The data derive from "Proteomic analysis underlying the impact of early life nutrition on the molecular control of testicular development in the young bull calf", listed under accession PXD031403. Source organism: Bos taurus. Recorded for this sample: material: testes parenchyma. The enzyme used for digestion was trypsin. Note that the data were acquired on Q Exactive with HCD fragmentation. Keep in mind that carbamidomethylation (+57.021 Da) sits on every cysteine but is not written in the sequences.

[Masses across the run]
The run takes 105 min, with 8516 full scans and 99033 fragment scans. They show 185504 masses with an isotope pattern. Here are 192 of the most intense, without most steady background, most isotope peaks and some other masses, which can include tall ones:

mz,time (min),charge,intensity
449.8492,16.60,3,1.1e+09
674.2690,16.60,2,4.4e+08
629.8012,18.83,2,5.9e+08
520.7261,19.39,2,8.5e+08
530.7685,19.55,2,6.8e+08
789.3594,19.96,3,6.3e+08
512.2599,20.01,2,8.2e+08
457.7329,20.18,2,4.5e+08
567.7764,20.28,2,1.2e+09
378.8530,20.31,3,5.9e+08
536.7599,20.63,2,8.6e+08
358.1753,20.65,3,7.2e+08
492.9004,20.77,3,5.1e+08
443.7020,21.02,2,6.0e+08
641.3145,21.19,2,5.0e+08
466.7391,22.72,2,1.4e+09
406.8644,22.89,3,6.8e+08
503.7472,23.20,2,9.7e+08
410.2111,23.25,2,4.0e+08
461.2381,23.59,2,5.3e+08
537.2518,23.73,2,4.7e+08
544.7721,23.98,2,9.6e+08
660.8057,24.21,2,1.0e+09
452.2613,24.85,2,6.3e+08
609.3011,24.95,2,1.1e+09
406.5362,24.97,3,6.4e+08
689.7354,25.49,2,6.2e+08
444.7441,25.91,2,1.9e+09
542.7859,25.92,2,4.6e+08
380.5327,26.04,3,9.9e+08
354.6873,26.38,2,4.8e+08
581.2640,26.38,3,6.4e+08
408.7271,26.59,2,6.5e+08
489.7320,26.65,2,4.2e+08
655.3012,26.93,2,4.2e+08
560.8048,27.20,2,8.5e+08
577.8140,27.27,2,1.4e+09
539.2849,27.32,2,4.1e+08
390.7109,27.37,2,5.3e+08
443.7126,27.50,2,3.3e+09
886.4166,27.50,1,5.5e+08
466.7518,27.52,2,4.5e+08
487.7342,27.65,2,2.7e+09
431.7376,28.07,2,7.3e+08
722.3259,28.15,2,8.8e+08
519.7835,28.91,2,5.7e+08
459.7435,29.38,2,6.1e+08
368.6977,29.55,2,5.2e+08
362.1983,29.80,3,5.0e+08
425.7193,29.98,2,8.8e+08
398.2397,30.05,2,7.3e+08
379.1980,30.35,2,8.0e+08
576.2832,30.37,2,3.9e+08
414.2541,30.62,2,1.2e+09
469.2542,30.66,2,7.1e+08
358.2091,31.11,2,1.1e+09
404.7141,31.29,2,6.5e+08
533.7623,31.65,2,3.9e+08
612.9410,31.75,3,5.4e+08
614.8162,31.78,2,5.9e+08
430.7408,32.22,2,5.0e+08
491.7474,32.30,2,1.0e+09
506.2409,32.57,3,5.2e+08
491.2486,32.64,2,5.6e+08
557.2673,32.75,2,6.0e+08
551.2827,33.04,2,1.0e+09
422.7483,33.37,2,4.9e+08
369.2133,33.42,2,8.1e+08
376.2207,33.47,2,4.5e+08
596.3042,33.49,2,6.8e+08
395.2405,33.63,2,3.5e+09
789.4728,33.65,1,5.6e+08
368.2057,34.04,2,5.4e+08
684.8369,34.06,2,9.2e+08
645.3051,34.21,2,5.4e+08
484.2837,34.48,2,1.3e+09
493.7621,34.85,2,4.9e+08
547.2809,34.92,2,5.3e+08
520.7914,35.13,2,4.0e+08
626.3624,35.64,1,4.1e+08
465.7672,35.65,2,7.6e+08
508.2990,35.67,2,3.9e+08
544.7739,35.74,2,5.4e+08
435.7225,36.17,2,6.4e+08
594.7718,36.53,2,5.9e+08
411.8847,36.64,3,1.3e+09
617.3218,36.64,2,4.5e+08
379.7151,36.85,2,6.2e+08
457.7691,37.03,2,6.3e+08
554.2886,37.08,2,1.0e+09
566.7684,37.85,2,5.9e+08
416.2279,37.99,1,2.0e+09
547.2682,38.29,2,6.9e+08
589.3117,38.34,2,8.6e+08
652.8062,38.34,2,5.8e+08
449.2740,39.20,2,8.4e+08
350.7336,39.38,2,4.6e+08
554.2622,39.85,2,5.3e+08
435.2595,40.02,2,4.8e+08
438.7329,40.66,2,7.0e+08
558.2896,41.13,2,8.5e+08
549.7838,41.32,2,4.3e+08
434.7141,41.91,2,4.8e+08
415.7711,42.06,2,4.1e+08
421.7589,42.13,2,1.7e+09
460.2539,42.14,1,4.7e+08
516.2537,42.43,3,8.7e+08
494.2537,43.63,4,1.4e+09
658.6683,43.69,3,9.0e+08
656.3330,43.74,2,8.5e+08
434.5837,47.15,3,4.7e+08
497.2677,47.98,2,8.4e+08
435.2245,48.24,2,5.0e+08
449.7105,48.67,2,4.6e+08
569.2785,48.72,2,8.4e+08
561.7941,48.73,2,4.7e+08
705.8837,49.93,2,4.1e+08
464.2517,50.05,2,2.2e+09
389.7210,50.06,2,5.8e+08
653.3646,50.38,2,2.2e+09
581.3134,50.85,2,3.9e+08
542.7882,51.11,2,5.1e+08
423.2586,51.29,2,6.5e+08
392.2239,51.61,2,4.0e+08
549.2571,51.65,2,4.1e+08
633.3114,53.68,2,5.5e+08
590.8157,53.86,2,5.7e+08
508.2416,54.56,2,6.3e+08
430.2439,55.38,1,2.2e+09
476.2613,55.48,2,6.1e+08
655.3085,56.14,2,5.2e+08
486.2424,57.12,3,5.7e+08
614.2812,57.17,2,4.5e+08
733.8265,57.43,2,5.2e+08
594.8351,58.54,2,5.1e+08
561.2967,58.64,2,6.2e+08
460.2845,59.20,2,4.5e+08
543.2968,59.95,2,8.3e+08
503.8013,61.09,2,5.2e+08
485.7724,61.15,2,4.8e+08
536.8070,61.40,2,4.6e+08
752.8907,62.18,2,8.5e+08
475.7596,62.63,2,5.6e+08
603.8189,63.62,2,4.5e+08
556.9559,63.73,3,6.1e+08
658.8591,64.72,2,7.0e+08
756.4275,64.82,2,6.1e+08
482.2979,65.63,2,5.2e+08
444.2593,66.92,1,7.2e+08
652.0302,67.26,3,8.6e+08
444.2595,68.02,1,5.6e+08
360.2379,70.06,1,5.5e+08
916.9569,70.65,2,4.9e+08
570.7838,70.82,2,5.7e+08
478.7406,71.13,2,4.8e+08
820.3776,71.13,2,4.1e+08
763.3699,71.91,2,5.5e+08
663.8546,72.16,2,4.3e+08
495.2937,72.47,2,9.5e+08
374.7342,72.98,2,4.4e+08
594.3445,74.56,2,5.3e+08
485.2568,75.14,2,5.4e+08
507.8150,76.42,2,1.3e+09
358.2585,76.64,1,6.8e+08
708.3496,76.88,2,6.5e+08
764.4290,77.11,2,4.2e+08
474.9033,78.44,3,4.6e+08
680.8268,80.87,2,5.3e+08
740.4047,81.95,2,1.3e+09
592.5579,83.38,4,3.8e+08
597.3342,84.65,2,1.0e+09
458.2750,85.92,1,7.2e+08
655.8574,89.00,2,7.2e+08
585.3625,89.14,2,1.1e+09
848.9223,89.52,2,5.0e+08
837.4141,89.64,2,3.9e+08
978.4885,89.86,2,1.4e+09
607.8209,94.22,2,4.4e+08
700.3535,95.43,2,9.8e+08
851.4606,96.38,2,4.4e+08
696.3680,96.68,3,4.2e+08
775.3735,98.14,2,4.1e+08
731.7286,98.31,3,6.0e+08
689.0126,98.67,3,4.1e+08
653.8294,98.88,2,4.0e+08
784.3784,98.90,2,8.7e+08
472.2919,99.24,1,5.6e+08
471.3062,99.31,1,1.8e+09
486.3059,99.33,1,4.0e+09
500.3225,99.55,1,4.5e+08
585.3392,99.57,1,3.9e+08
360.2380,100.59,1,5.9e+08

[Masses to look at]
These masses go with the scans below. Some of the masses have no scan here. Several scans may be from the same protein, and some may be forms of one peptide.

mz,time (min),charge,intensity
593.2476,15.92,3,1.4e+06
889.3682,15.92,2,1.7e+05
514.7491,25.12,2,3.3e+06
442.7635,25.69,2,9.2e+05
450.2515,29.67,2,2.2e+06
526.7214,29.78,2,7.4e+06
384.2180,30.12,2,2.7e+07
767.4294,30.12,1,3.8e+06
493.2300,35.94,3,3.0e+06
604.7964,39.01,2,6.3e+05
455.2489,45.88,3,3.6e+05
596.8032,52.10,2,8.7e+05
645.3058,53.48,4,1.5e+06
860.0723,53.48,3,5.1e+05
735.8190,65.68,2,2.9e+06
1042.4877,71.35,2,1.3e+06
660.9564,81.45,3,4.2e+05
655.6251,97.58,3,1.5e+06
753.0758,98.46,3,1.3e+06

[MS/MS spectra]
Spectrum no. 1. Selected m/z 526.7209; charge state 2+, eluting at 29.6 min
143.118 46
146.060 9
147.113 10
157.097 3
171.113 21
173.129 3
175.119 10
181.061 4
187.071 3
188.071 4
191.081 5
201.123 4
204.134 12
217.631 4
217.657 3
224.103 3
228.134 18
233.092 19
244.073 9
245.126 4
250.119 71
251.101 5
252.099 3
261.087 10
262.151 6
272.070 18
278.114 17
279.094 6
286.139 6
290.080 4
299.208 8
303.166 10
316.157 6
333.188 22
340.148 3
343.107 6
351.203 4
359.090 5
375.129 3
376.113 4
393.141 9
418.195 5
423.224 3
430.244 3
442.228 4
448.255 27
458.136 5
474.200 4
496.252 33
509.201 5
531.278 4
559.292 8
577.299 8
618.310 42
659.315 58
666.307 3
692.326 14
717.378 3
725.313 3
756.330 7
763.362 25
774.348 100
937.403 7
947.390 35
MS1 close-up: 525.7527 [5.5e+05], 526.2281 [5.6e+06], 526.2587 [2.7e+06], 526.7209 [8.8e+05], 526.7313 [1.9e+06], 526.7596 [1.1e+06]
Explained peaks:
ion	m/z
y1	147.113
y2	204.134
y3	351.203
y4	448.255
y5	577.299
y6	692.326
y7	763.362
b2	290.080
y4-H2O	430.244
y5-H2O	559.292
b2-H2O	272.070
b3-H2O	343.107
b4-H2O	458.136
Top hit: ECADEPFGK
Confidence in the match: 99%
From: Golgi apparatus protein 1 (GLG1, A0AAA9SE43)

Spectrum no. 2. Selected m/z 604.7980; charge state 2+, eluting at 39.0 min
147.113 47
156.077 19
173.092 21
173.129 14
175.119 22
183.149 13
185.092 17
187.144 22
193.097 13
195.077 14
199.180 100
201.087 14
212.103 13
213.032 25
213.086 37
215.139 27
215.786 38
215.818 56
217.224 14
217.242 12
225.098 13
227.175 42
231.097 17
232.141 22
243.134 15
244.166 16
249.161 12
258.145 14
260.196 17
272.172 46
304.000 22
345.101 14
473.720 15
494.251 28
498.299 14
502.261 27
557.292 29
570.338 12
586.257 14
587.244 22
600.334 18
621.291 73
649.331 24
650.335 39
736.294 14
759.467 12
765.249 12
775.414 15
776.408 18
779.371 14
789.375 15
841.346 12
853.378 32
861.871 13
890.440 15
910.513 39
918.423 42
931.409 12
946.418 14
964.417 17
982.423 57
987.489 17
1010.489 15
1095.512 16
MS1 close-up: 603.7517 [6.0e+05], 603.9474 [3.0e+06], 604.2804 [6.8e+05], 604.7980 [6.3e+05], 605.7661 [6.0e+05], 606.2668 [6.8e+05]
Explained peaks:
ion	m/z
y1	147.113
y5	621.291
y7	853.378
y8	982.423
y9	1095.512
b2	227.175
y2-H2O	258.145
y5-CH4SO	557.292
y7-CH4SO	789.375
y8-CH4SO	918.423
y8-H2O	964.417
a2	199.180
Top hit: ILETMPM(+15.99)TEK
Confidence in the match: 99%
From: Acyl-CoA-binding domain-containing protein 5 (ACBD5, P07106)

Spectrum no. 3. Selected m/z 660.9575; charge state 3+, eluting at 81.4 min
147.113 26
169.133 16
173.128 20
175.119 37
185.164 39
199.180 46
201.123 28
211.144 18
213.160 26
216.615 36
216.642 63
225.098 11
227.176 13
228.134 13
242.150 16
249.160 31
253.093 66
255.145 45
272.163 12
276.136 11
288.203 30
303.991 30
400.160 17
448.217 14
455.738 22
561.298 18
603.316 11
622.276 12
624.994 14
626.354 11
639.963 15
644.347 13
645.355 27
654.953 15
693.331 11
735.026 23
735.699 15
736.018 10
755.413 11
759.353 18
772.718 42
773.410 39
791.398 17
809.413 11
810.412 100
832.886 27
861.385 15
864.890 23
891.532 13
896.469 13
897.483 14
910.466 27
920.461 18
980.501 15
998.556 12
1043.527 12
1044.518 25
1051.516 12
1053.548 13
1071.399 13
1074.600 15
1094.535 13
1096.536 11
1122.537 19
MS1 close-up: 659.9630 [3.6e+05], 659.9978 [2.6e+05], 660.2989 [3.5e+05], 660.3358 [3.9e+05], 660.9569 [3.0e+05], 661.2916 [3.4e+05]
Explained peaks:
ion	m/z
y1	175.119
y2	288.203
y5	645.355
y6	773.410
y7	910.466
y7^2+	455.738
y13^2+	864.890
b2	253.093
b3	400.160
b8	1071.399
y6-H2O	755.413
y13-CH4SO^2+	832.886
a2	225.098
parent-H2O^3+	654.953
Top hit: DHFM(+15.99)DDFFHQVEEIR
Confidence in the match: 99%
From: Syntaxin 2 (STX2, F1MNQ8)

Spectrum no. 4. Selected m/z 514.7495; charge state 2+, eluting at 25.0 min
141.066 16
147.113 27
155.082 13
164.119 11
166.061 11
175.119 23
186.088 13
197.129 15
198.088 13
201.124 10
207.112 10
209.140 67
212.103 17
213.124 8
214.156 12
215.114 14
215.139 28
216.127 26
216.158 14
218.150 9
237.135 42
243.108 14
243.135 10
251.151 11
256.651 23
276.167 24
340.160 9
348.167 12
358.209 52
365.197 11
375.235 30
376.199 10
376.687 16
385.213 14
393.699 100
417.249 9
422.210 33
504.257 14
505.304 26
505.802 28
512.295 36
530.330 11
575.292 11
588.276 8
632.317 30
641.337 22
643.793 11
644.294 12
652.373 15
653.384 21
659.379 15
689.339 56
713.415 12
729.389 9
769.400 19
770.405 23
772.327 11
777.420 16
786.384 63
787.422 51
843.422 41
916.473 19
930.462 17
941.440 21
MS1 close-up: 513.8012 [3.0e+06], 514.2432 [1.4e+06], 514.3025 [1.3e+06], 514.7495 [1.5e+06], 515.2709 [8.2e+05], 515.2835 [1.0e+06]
Explained peaks:
ion	m/z
y1	147.113
y5	504.257
y6	575.292
y7	632.317
y8	689.339
y9	786.384
y9^2+	393.699
y10^2+	422.210
b3	186.088
b4	243.108
b5	340.160
a4	215.114
int GPG	212.103
Top hit: GGAGPGGAGGGWK
Confidence in the match: 99%
From: Golgi apparatus protein 1 (GLG1, A0AAA9SE43)
Likely also present: HVESFGDQEHVTR, 3+, precursor 514.24. Ions: y1 175.119, b2 237.135, y2 276.167, y3 375.235, y4 512.295, y5 641.337, y6 769.400, b7 772.327, y8 941.440

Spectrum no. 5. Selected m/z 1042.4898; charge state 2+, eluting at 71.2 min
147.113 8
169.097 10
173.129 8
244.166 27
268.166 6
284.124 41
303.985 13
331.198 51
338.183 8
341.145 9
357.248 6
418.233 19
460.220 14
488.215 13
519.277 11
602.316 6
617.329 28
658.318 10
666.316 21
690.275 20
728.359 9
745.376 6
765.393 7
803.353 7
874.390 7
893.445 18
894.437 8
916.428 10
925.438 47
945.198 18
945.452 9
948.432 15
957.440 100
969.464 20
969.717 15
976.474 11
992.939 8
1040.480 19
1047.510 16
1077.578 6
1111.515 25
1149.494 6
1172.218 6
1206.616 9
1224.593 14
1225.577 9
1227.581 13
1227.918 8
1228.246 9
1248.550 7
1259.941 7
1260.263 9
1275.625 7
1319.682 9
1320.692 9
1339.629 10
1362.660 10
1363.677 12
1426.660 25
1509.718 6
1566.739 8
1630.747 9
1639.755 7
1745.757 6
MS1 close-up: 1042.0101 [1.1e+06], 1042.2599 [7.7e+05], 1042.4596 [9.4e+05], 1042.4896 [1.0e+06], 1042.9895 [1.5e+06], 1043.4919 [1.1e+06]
Explained peaks:
ion	m/z
y1	147.113
y3	331.198
y4	418.233
y5	519.277
y6	666.316
y7	765.393
y8	893.445
y9	1040.480
y10	1111.515
y11	1224.593
y12	1339.629
y13	1426.660
y15	1630.747
y16	1745.757
y18^2+	957.440
b3	268.166
b7	658.318
y6-CH4SO	602.316
y9-CH4SO	976.474
y10-CH4SO	1047.510
y12-CH4SO	1275.625
y13-CH4SO	1362.660
y18-CH4SO^2+	925.438
y18-H2O^2+	948.432
int AP	169.097
int PAD	284.124
int PADG	341.145
int LAM(+15.99)Q	460.220
int PADGF	488.215
Top hit: VAPADGFSDLAM(+15.99)QVM(+15.99)TSPSK
Confidence in the match: 99%
From: Golgi apparatus protein 1 (GLG1, A0AAA9SE43)

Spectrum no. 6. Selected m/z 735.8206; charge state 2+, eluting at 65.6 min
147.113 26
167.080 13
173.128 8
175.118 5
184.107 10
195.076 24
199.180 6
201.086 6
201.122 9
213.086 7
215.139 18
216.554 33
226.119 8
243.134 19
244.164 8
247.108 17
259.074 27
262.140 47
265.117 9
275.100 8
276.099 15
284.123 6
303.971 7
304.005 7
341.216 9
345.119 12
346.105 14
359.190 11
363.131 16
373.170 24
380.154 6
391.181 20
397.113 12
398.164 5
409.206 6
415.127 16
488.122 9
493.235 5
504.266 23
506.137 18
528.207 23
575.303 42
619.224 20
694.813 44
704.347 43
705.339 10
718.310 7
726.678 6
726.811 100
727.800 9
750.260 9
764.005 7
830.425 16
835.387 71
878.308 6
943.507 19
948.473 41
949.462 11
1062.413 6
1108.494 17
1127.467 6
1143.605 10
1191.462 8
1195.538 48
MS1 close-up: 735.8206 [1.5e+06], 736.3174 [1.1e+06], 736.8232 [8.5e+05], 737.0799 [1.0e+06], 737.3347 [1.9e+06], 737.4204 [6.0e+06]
Explained peaks:
ion	m/z
y1	147.113
y2	262.140
y3	391.181
y4	504.266
y5	575.303
y6	704.347
y7	835.387
y8	948.473
y9	1108.494
y10	1195.538
b2	276.099
b3	363.131
y3-H2O	373.170
b2-NH3	259.074
b3-H2O	345.119
b3-NH3	346.105
b4-NH3	506.137
b5-NH3	619.224
b6-NH3	750.260
parent-H2O^2+	726.811
int EA	201.086
int LE-CO	215.139
int LE	243.134
Top hit: QM(+15.99)SCLMEALEDK
Confidence in the match: 99%
From: Golgi apparatus protein 1 (GLG1, A0AAA9SE43)

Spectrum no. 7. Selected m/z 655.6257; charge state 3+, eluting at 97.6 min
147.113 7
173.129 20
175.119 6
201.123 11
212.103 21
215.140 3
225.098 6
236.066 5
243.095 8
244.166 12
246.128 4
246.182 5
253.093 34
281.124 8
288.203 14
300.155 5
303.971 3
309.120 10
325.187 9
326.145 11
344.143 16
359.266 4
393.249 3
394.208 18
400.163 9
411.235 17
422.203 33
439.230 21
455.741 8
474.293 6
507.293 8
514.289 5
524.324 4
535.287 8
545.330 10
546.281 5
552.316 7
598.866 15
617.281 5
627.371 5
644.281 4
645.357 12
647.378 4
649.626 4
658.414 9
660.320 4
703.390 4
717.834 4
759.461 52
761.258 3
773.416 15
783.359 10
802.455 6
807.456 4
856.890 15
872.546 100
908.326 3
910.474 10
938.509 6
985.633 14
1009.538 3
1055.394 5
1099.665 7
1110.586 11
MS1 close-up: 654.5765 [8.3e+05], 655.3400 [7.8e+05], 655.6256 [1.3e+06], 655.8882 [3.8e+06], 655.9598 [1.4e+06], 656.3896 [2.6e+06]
Relative to scan 3, this peptide measures about 16.00 Da lighter. Recurring here: scan 3's b2, b3, y1, y2, y5, y6, y7 and y7^2+. Shifted by that mass, divided by the ion's charge: that scan's b8 to 1055.394, y13^2+ to 856.890.
Explained peaks:
ion	m/z
y1	175.119
y2	288.203
y5	645.357
y6	773.416
y7	910.474
y7^2+	455.741
y10^2+	660.320
y11^2+	717.834
y12^2+	783.359
y13^2+	856.890
y14^3+	617.281
b2	253.093
b3	400.163
b6	761.258
b7	908.326
b8	1055.394
a2	225.098
parent-H2O^3+	649.626
Top hit: DHFMDDFFHQVEEIR
Confidence in the match: 99%
From: Syntaxin 2 (STX2, F1MNQ8)
Likely also present: GGPNIITLADIVK, 2+, precursor 655.89. Ions: y1 147.113, b3 212.103, y2 246.182, b4 326.145, y3 359.266, b5 439.230, y4 474.293, y5 545.330, b6 552.316, y6 658.414, y7 759.461, y8 872.546, y9 985.633, y10 1099.665

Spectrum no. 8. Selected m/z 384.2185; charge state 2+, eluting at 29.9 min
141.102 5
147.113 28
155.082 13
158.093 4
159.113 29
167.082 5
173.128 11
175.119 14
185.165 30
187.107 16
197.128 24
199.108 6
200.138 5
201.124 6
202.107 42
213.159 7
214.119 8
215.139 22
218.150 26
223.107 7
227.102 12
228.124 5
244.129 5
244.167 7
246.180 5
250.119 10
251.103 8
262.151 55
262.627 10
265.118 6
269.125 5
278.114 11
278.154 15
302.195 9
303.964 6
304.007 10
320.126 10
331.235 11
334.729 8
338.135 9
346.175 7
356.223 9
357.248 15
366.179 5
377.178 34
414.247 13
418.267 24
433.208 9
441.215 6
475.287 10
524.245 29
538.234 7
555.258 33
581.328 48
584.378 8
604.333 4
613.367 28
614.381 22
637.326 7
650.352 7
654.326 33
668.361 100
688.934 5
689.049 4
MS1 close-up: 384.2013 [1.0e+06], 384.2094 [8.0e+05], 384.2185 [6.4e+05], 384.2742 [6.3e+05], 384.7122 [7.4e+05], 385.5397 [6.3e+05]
Explained peaks:
ion	m/z
y1	147.113
y2	218.150
y3	331.235
y4	418.267
y5	581.328
y6	668.361
b2	187.107
y2-H2O	200.138
y2-NH3	201.124
y6-H2O	650.352
a2	159.113
int SYS-H2O	320.126
int SYS	338.135
Top hit: VSYSLAK
Confidence in the match: 99%
From: Golgi apparatus protein 1 (GLG1, A0AAA9SE43)

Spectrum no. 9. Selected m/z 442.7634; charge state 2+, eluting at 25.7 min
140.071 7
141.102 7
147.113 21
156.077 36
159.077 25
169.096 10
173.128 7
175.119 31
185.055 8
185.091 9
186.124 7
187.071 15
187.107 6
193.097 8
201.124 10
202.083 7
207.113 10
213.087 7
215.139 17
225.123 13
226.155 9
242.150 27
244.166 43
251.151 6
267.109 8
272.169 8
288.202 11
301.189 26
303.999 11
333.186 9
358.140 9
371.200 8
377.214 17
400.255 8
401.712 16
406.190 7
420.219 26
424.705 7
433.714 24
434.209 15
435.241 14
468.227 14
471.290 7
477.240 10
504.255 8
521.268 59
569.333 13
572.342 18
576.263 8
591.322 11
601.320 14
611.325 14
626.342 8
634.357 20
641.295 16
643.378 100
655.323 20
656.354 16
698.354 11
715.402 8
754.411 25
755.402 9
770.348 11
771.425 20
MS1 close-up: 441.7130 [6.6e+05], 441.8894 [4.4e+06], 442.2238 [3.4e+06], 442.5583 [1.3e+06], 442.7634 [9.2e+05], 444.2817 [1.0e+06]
Explained peaks:
ion	m/z
y1	147.113
y2	244.166
y3	301.189
y4	400.255
y5	471.290
y6	572.342
y7	643.378
b2	242.150
y2-H2O	226.155
y8-NH3	754.411
y8-H2O^2+	377.214
b2-NH3	225.123
Top hit: LQATAVGPK
Confidence in the match: 99%
From: Amyloid beta protein binding family B member 1 (APBB1, A0A3Q1MU04)

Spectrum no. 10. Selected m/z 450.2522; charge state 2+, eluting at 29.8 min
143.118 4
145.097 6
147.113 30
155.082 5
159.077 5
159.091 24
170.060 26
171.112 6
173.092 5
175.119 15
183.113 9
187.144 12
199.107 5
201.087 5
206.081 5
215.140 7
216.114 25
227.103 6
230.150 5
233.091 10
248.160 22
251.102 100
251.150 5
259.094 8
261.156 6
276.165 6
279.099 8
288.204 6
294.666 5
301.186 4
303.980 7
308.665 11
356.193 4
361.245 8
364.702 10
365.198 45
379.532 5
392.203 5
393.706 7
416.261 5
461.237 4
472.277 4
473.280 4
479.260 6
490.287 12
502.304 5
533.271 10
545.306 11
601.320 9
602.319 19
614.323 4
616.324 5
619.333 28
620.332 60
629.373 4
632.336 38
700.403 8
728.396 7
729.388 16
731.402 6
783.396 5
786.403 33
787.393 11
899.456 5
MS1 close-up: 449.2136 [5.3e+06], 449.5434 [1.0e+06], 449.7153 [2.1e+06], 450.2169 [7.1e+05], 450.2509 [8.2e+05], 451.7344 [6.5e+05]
Explained peaks:
ion	m/z
y1	175.119
y2	288.204
y3	416.261
y4	545.306
y5	632.336
y6	729.388
y6^2+	365.198
y7	786.403
y7^2+	393.706
b2	171.112
y5-H2O	614.323
y6-H2O^2+	356.193
a2	143.118
Top hit: LGPSEQIR
Confidence in the match: 99%
From: Arf-GAP with coiled-coil, ANK repeat and PH domain-containing protein (ACAP2, A0AAA9TC46)
Likely also present: HIEVHVVQETR, 3+, precursor 449.58. Ions: b2 251.150, y2 276.165, b4 479.260, y4 533.271, b5 616.324, y6 731.402

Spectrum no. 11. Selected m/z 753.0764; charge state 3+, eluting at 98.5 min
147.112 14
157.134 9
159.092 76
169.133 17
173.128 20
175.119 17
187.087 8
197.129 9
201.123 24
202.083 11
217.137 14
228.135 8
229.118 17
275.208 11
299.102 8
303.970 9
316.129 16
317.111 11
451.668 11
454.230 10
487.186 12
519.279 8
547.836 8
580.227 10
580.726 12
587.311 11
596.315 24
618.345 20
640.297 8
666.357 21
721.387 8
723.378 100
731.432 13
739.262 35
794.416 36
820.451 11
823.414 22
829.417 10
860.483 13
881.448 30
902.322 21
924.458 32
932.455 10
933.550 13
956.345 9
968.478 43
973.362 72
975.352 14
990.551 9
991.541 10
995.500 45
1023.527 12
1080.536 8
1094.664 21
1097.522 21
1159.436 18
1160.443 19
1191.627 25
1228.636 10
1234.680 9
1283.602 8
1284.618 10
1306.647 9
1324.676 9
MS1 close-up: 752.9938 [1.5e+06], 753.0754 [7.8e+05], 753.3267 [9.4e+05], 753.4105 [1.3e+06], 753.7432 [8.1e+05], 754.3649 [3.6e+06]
Explained peaks:
ion	m/z
y1	147.112
y2	275.208
y4	519.279
y5	618.345
y6	731.432
y7	860.483
y8	1023.527
y11	1324.676
b2	229.118
b6	721.387
b7	820.451
b8	933.550
b9	990.551
b11	1234.680
y11-H2O	1306.647
a2	201.123
Top hit: VEELLHVIGPFYEIVEDKK
Confidence in the match: 99%
From: Acyl-CoA-binding domain-containing protein 5 (ACBD5, P07106)

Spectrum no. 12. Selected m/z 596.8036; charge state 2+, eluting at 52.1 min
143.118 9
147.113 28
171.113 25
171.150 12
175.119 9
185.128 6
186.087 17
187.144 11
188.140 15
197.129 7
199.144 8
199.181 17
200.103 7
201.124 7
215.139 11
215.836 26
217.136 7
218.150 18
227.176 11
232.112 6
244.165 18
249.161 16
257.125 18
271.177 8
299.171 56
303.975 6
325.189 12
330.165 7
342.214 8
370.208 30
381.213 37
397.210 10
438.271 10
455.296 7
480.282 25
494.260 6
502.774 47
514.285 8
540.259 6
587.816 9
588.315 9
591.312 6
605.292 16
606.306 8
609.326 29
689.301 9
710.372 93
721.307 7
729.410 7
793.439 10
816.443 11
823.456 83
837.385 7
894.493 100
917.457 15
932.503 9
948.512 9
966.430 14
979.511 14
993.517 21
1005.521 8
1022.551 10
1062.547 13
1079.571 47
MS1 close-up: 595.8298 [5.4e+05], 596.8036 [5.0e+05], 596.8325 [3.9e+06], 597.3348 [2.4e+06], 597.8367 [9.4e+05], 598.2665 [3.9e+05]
Against scan 2, this peptide measures about 15.99 Da lighter. Recurring here: that scan's b2 and y1. Moved by the same mass: scan 2's y5 to 605.292, y7 to 837.385, y8 to 966.430.
Explained peaks:
ion	m/z
y1	147.113
y5	605.292
y7	837.385
y8	966.430
y9^2+	540.259
b2	227.176
a2	199.181
Top hit: ILETMPMTEK
Confidence in the match: 90%
From: Acyl-CoA-binding domain-containing protein 5 (ACBD5, P07106)
Likely also present: LGQALTEVYAK, 2+, precursor 596.83. Ions: b2 171.113, y2 218.150, b3 299.171, b4 370.208, y3 381.213, y4 480.282, y5 609.326, y6 710.372, y7 823.456, y8 894.493, y9 1022.551, y10 1079.571

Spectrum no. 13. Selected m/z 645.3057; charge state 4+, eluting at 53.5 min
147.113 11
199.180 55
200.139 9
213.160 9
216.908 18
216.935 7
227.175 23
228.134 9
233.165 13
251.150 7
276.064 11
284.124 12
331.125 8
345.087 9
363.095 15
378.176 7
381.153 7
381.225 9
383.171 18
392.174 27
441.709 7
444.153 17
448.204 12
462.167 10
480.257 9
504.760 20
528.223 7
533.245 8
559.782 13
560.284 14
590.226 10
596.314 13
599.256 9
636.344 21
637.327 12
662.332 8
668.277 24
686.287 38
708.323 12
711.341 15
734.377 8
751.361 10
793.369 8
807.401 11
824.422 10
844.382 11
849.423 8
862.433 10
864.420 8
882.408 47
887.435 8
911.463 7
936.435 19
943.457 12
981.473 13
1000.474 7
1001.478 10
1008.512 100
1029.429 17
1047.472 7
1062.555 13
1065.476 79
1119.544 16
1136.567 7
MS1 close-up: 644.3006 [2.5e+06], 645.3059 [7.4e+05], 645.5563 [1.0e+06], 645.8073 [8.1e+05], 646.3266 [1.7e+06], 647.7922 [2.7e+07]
Explained peaks:
ion	m/z
y1	147.113
y3	381.225
y5	596.314
y6	711.341
y7	824.422
y8	911.463
y9	1008.512
y9^2+	504.760
y10	1136.567
y14^3+	533.245
b3	381.153
b4	528.223
b5	599.256
b6	686.287
b7^2+	392.174
b8	882.408
b8^2+	441.709
b9	981.473
y7-NH3	807.401
y10-NH3	1119.544
y10-H2O^2+	559.782
y10-NH3^2+	560.284
b6-H2O	668.277
b7-H2O^2+	383.171
b19-NH3^2+	1047.472
int VQ-CO	200.139
int VQ	228.134
int CD	276.064
int DQS	331.125
int CDS-H2O	345.087
int CDS	363.095
int VCDS	462.167
Top hit: NEHFASPVVCDSVQPSLDQSPHK
Confidence in the match: 99%
From: RAB11-binding protein RELCH (RELCH, A0A3Q1M766)
Likely also present: HIYSLDDVGTGD, 2+, precursor 646.29. Ions: b2 251.150, y5 448.204, b7 844.382, b8 943.457, b9 1000.474

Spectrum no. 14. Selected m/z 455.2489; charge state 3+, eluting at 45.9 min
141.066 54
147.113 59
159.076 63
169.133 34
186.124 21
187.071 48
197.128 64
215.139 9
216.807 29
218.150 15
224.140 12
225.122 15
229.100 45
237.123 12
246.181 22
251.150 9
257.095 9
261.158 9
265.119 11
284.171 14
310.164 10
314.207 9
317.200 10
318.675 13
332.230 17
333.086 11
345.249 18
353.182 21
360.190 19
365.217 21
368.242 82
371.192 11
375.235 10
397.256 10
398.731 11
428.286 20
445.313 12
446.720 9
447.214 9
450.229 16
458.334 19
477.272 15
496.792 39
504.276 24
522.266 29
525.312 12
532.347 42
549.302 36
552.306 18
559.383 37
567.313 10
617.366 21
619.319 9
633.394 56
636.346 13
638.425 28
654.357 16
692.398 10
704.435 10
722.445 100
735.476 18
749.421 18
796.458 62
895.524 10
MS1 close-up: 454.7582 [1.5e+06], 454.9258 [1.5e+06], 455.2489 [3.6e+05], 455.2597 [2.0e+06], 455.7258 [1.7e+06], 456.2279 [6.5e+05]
Explained peaks:
ion	m/z
y3	375.235
y4	504.276
y5	617.366
b2	251.150
b5	522.266
b6	619.319
b6^2+	310.164
Top hit: LHGDVPQIEVTR
Confidence in the match: 90%
From: RAB11-binding protein RELCH (RELCH, A0A3Q1M766)
Likely also present: QLEPVYTSLGKK, 3+, precursor 454.93. Ions: y1 147.113, y3 332.230, b3 371.192, y4 445.313, y5 532.347, b5 567.313, y6 633.394, y7 796.458, y8 895.524

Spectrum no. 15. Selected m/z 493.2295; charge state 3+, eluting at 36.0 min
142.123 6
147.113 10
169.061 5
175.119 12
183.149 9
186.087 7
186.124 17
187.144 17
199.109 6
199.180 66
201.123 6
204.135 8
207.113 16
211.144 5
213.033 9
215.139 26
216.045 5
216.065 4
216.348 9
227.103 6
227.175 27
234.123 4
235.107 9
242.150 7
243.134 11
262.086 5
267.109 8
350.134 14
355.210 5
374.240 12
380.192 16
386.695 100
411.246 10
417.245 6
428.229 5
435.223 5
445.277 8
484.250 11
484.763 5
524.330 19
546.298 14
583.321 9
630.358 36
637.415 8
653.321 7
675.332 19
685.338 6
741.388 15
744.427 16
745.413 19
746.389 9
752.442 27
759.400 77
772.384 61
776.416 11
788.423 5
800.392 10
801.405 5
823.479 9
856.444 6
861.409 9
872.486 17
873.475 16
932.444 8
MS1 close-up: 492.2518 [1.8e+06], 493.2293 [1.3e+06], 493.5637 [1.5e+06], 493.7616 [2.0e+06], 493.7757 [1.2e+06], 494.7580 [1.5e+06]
Explained peaks:
ion	m/z
y1	147.113
y3	355.210
y4	484.250
y5	583.321
y6	746.389
y7	861.409
y8	932.444
y2-NH3	201.123
a2	186.124
Top hit: NVM(+15.99)NAADYVEHAK
Confidence in the match: 90%
From: Syntaxin 2 (STX2, F1MNQ8)
Likely also present: LLEGQAGLGK, 2+, precursor 493.29. Ions: y2 204.135, b2 227.175, y4 374.240, y5 445.277, y7 630.358, y8 759.400, y9 872.486

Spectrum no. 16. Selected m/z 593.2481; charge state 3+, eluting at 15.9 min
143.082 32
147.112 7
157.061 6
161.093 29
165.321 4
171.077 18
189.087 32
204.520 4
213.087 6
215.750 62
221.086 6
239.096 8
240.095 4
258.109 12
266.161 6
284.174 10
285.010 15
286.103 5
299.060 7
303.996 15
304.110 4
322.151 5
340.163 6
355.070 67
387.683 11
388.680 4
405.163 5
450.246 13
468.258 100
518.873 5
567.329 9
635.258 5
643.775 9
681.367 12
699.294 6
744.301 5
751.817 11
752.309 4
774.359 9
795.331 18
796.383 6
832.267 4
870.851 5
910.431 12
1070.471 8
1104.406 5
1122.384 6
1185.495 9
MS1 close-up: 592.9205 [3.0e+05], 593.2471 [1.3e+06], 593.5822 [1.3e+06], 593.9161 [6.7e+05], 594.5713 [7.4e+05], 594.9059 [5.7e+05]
Explained peaks:
ion	m/z
y1	147.112
y2	284.174
y4	468.258
y5	567.329
y6	681.367
y8	910.431
y9	1070.471
y10	1185.495
y11^2+	643.775
y13^2+	751.817
y14^2+	795.331
b2	189.087
y2-H2O	266.161
y4-H2O	450.246
y11-NH3^2+	635.258
y12-H2O^2+	699.294
b2-H2O	171.077
b3-H2O	258.109
a2	161.093
int PSH	322.151
int TSSE	405.163
Top hit: STSSETDCNDNVPSHK
Confidence in the match: 99%
From: GRB2-associated-binding protein 1 (GAB1, A6QLU3)

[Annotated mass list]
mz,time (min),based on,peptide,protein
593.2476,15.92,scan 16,STSSETDCNDNVPSHK,GAB1
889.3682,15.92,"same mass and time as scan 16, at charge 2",STSSETDCNDNVPSHK,GAB1
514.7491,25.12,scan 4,GGAGPGGAGGGWK,GLG1
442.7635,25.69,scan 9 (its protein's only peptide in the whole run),LQATAVGPK,APBB1 (rests on one peptide)
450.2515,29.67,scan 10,LGPSEQIR,ACAP2
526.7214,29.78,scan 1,ECADEPFGK,GLG1
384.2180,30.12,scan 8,VSYSLAK,GLG1
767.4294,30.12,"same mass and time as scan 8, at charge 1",VSYSLAK,GLG1
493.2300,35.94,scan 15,NVM(+15.99)NAADYVEHAK,STX2
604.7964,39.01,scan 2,ILETMPM(+15.99)TEK,ACBD5
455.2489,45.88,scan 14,LHGDVPQIEVTR,RELCH
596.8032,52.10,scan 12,ILETMPMTEK,ACBD5
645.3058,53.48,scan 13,NEHFASPVVCDSVQPSLDQSPHK,RELCH
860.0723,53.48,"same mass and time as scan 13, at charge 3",NEHFASPVVCDSVQPSLDQSPHK,RELCH
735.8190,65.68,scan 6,QM(+15.99)SCLMEALEDK,GLG1
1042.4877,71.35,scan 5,VAPADGFSDLAM(+15.99)QVM(+15.99)TSPSK,GLG1
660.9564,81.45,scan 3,DHFM(+15.99)DDFFHQVEEIR,STX2
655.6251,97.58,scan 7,DHFMDDFFHQVEEIR,STX2
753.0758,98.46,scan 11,VEELLHVIGPFYEIVEDKK,ACBD5

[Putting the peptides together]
- Scans 1, 4, 5, 6 and 8: 5 peptides of Golgi apparatus protein 1 (GLG1, A0AAA9SE43). These scans cover residues 105-117, 223-231, 402-408, 1123-1134 and 1159-1178 of its 1213 residues.
- Scans 2, 11 and 12: 2 peptides of Acyl-CoA-binding domain-containing protein 5 (ACBD5, P07106). These scans cover residues 125-153 of its 533 residues.
- Scans 3, 7 and 15: 2 peptides of Syntaxin 2 (STX2, F1MNQ8). These scans cover residues 26-40 and 235-247 of its 317 residues.
- Scans 13 and 14: 2 peptides of RAB11-binding protein RELCH (RELCH, A0A3Q1M766). These scans cover residues 388-410 and 771-782 of its 1212 residues.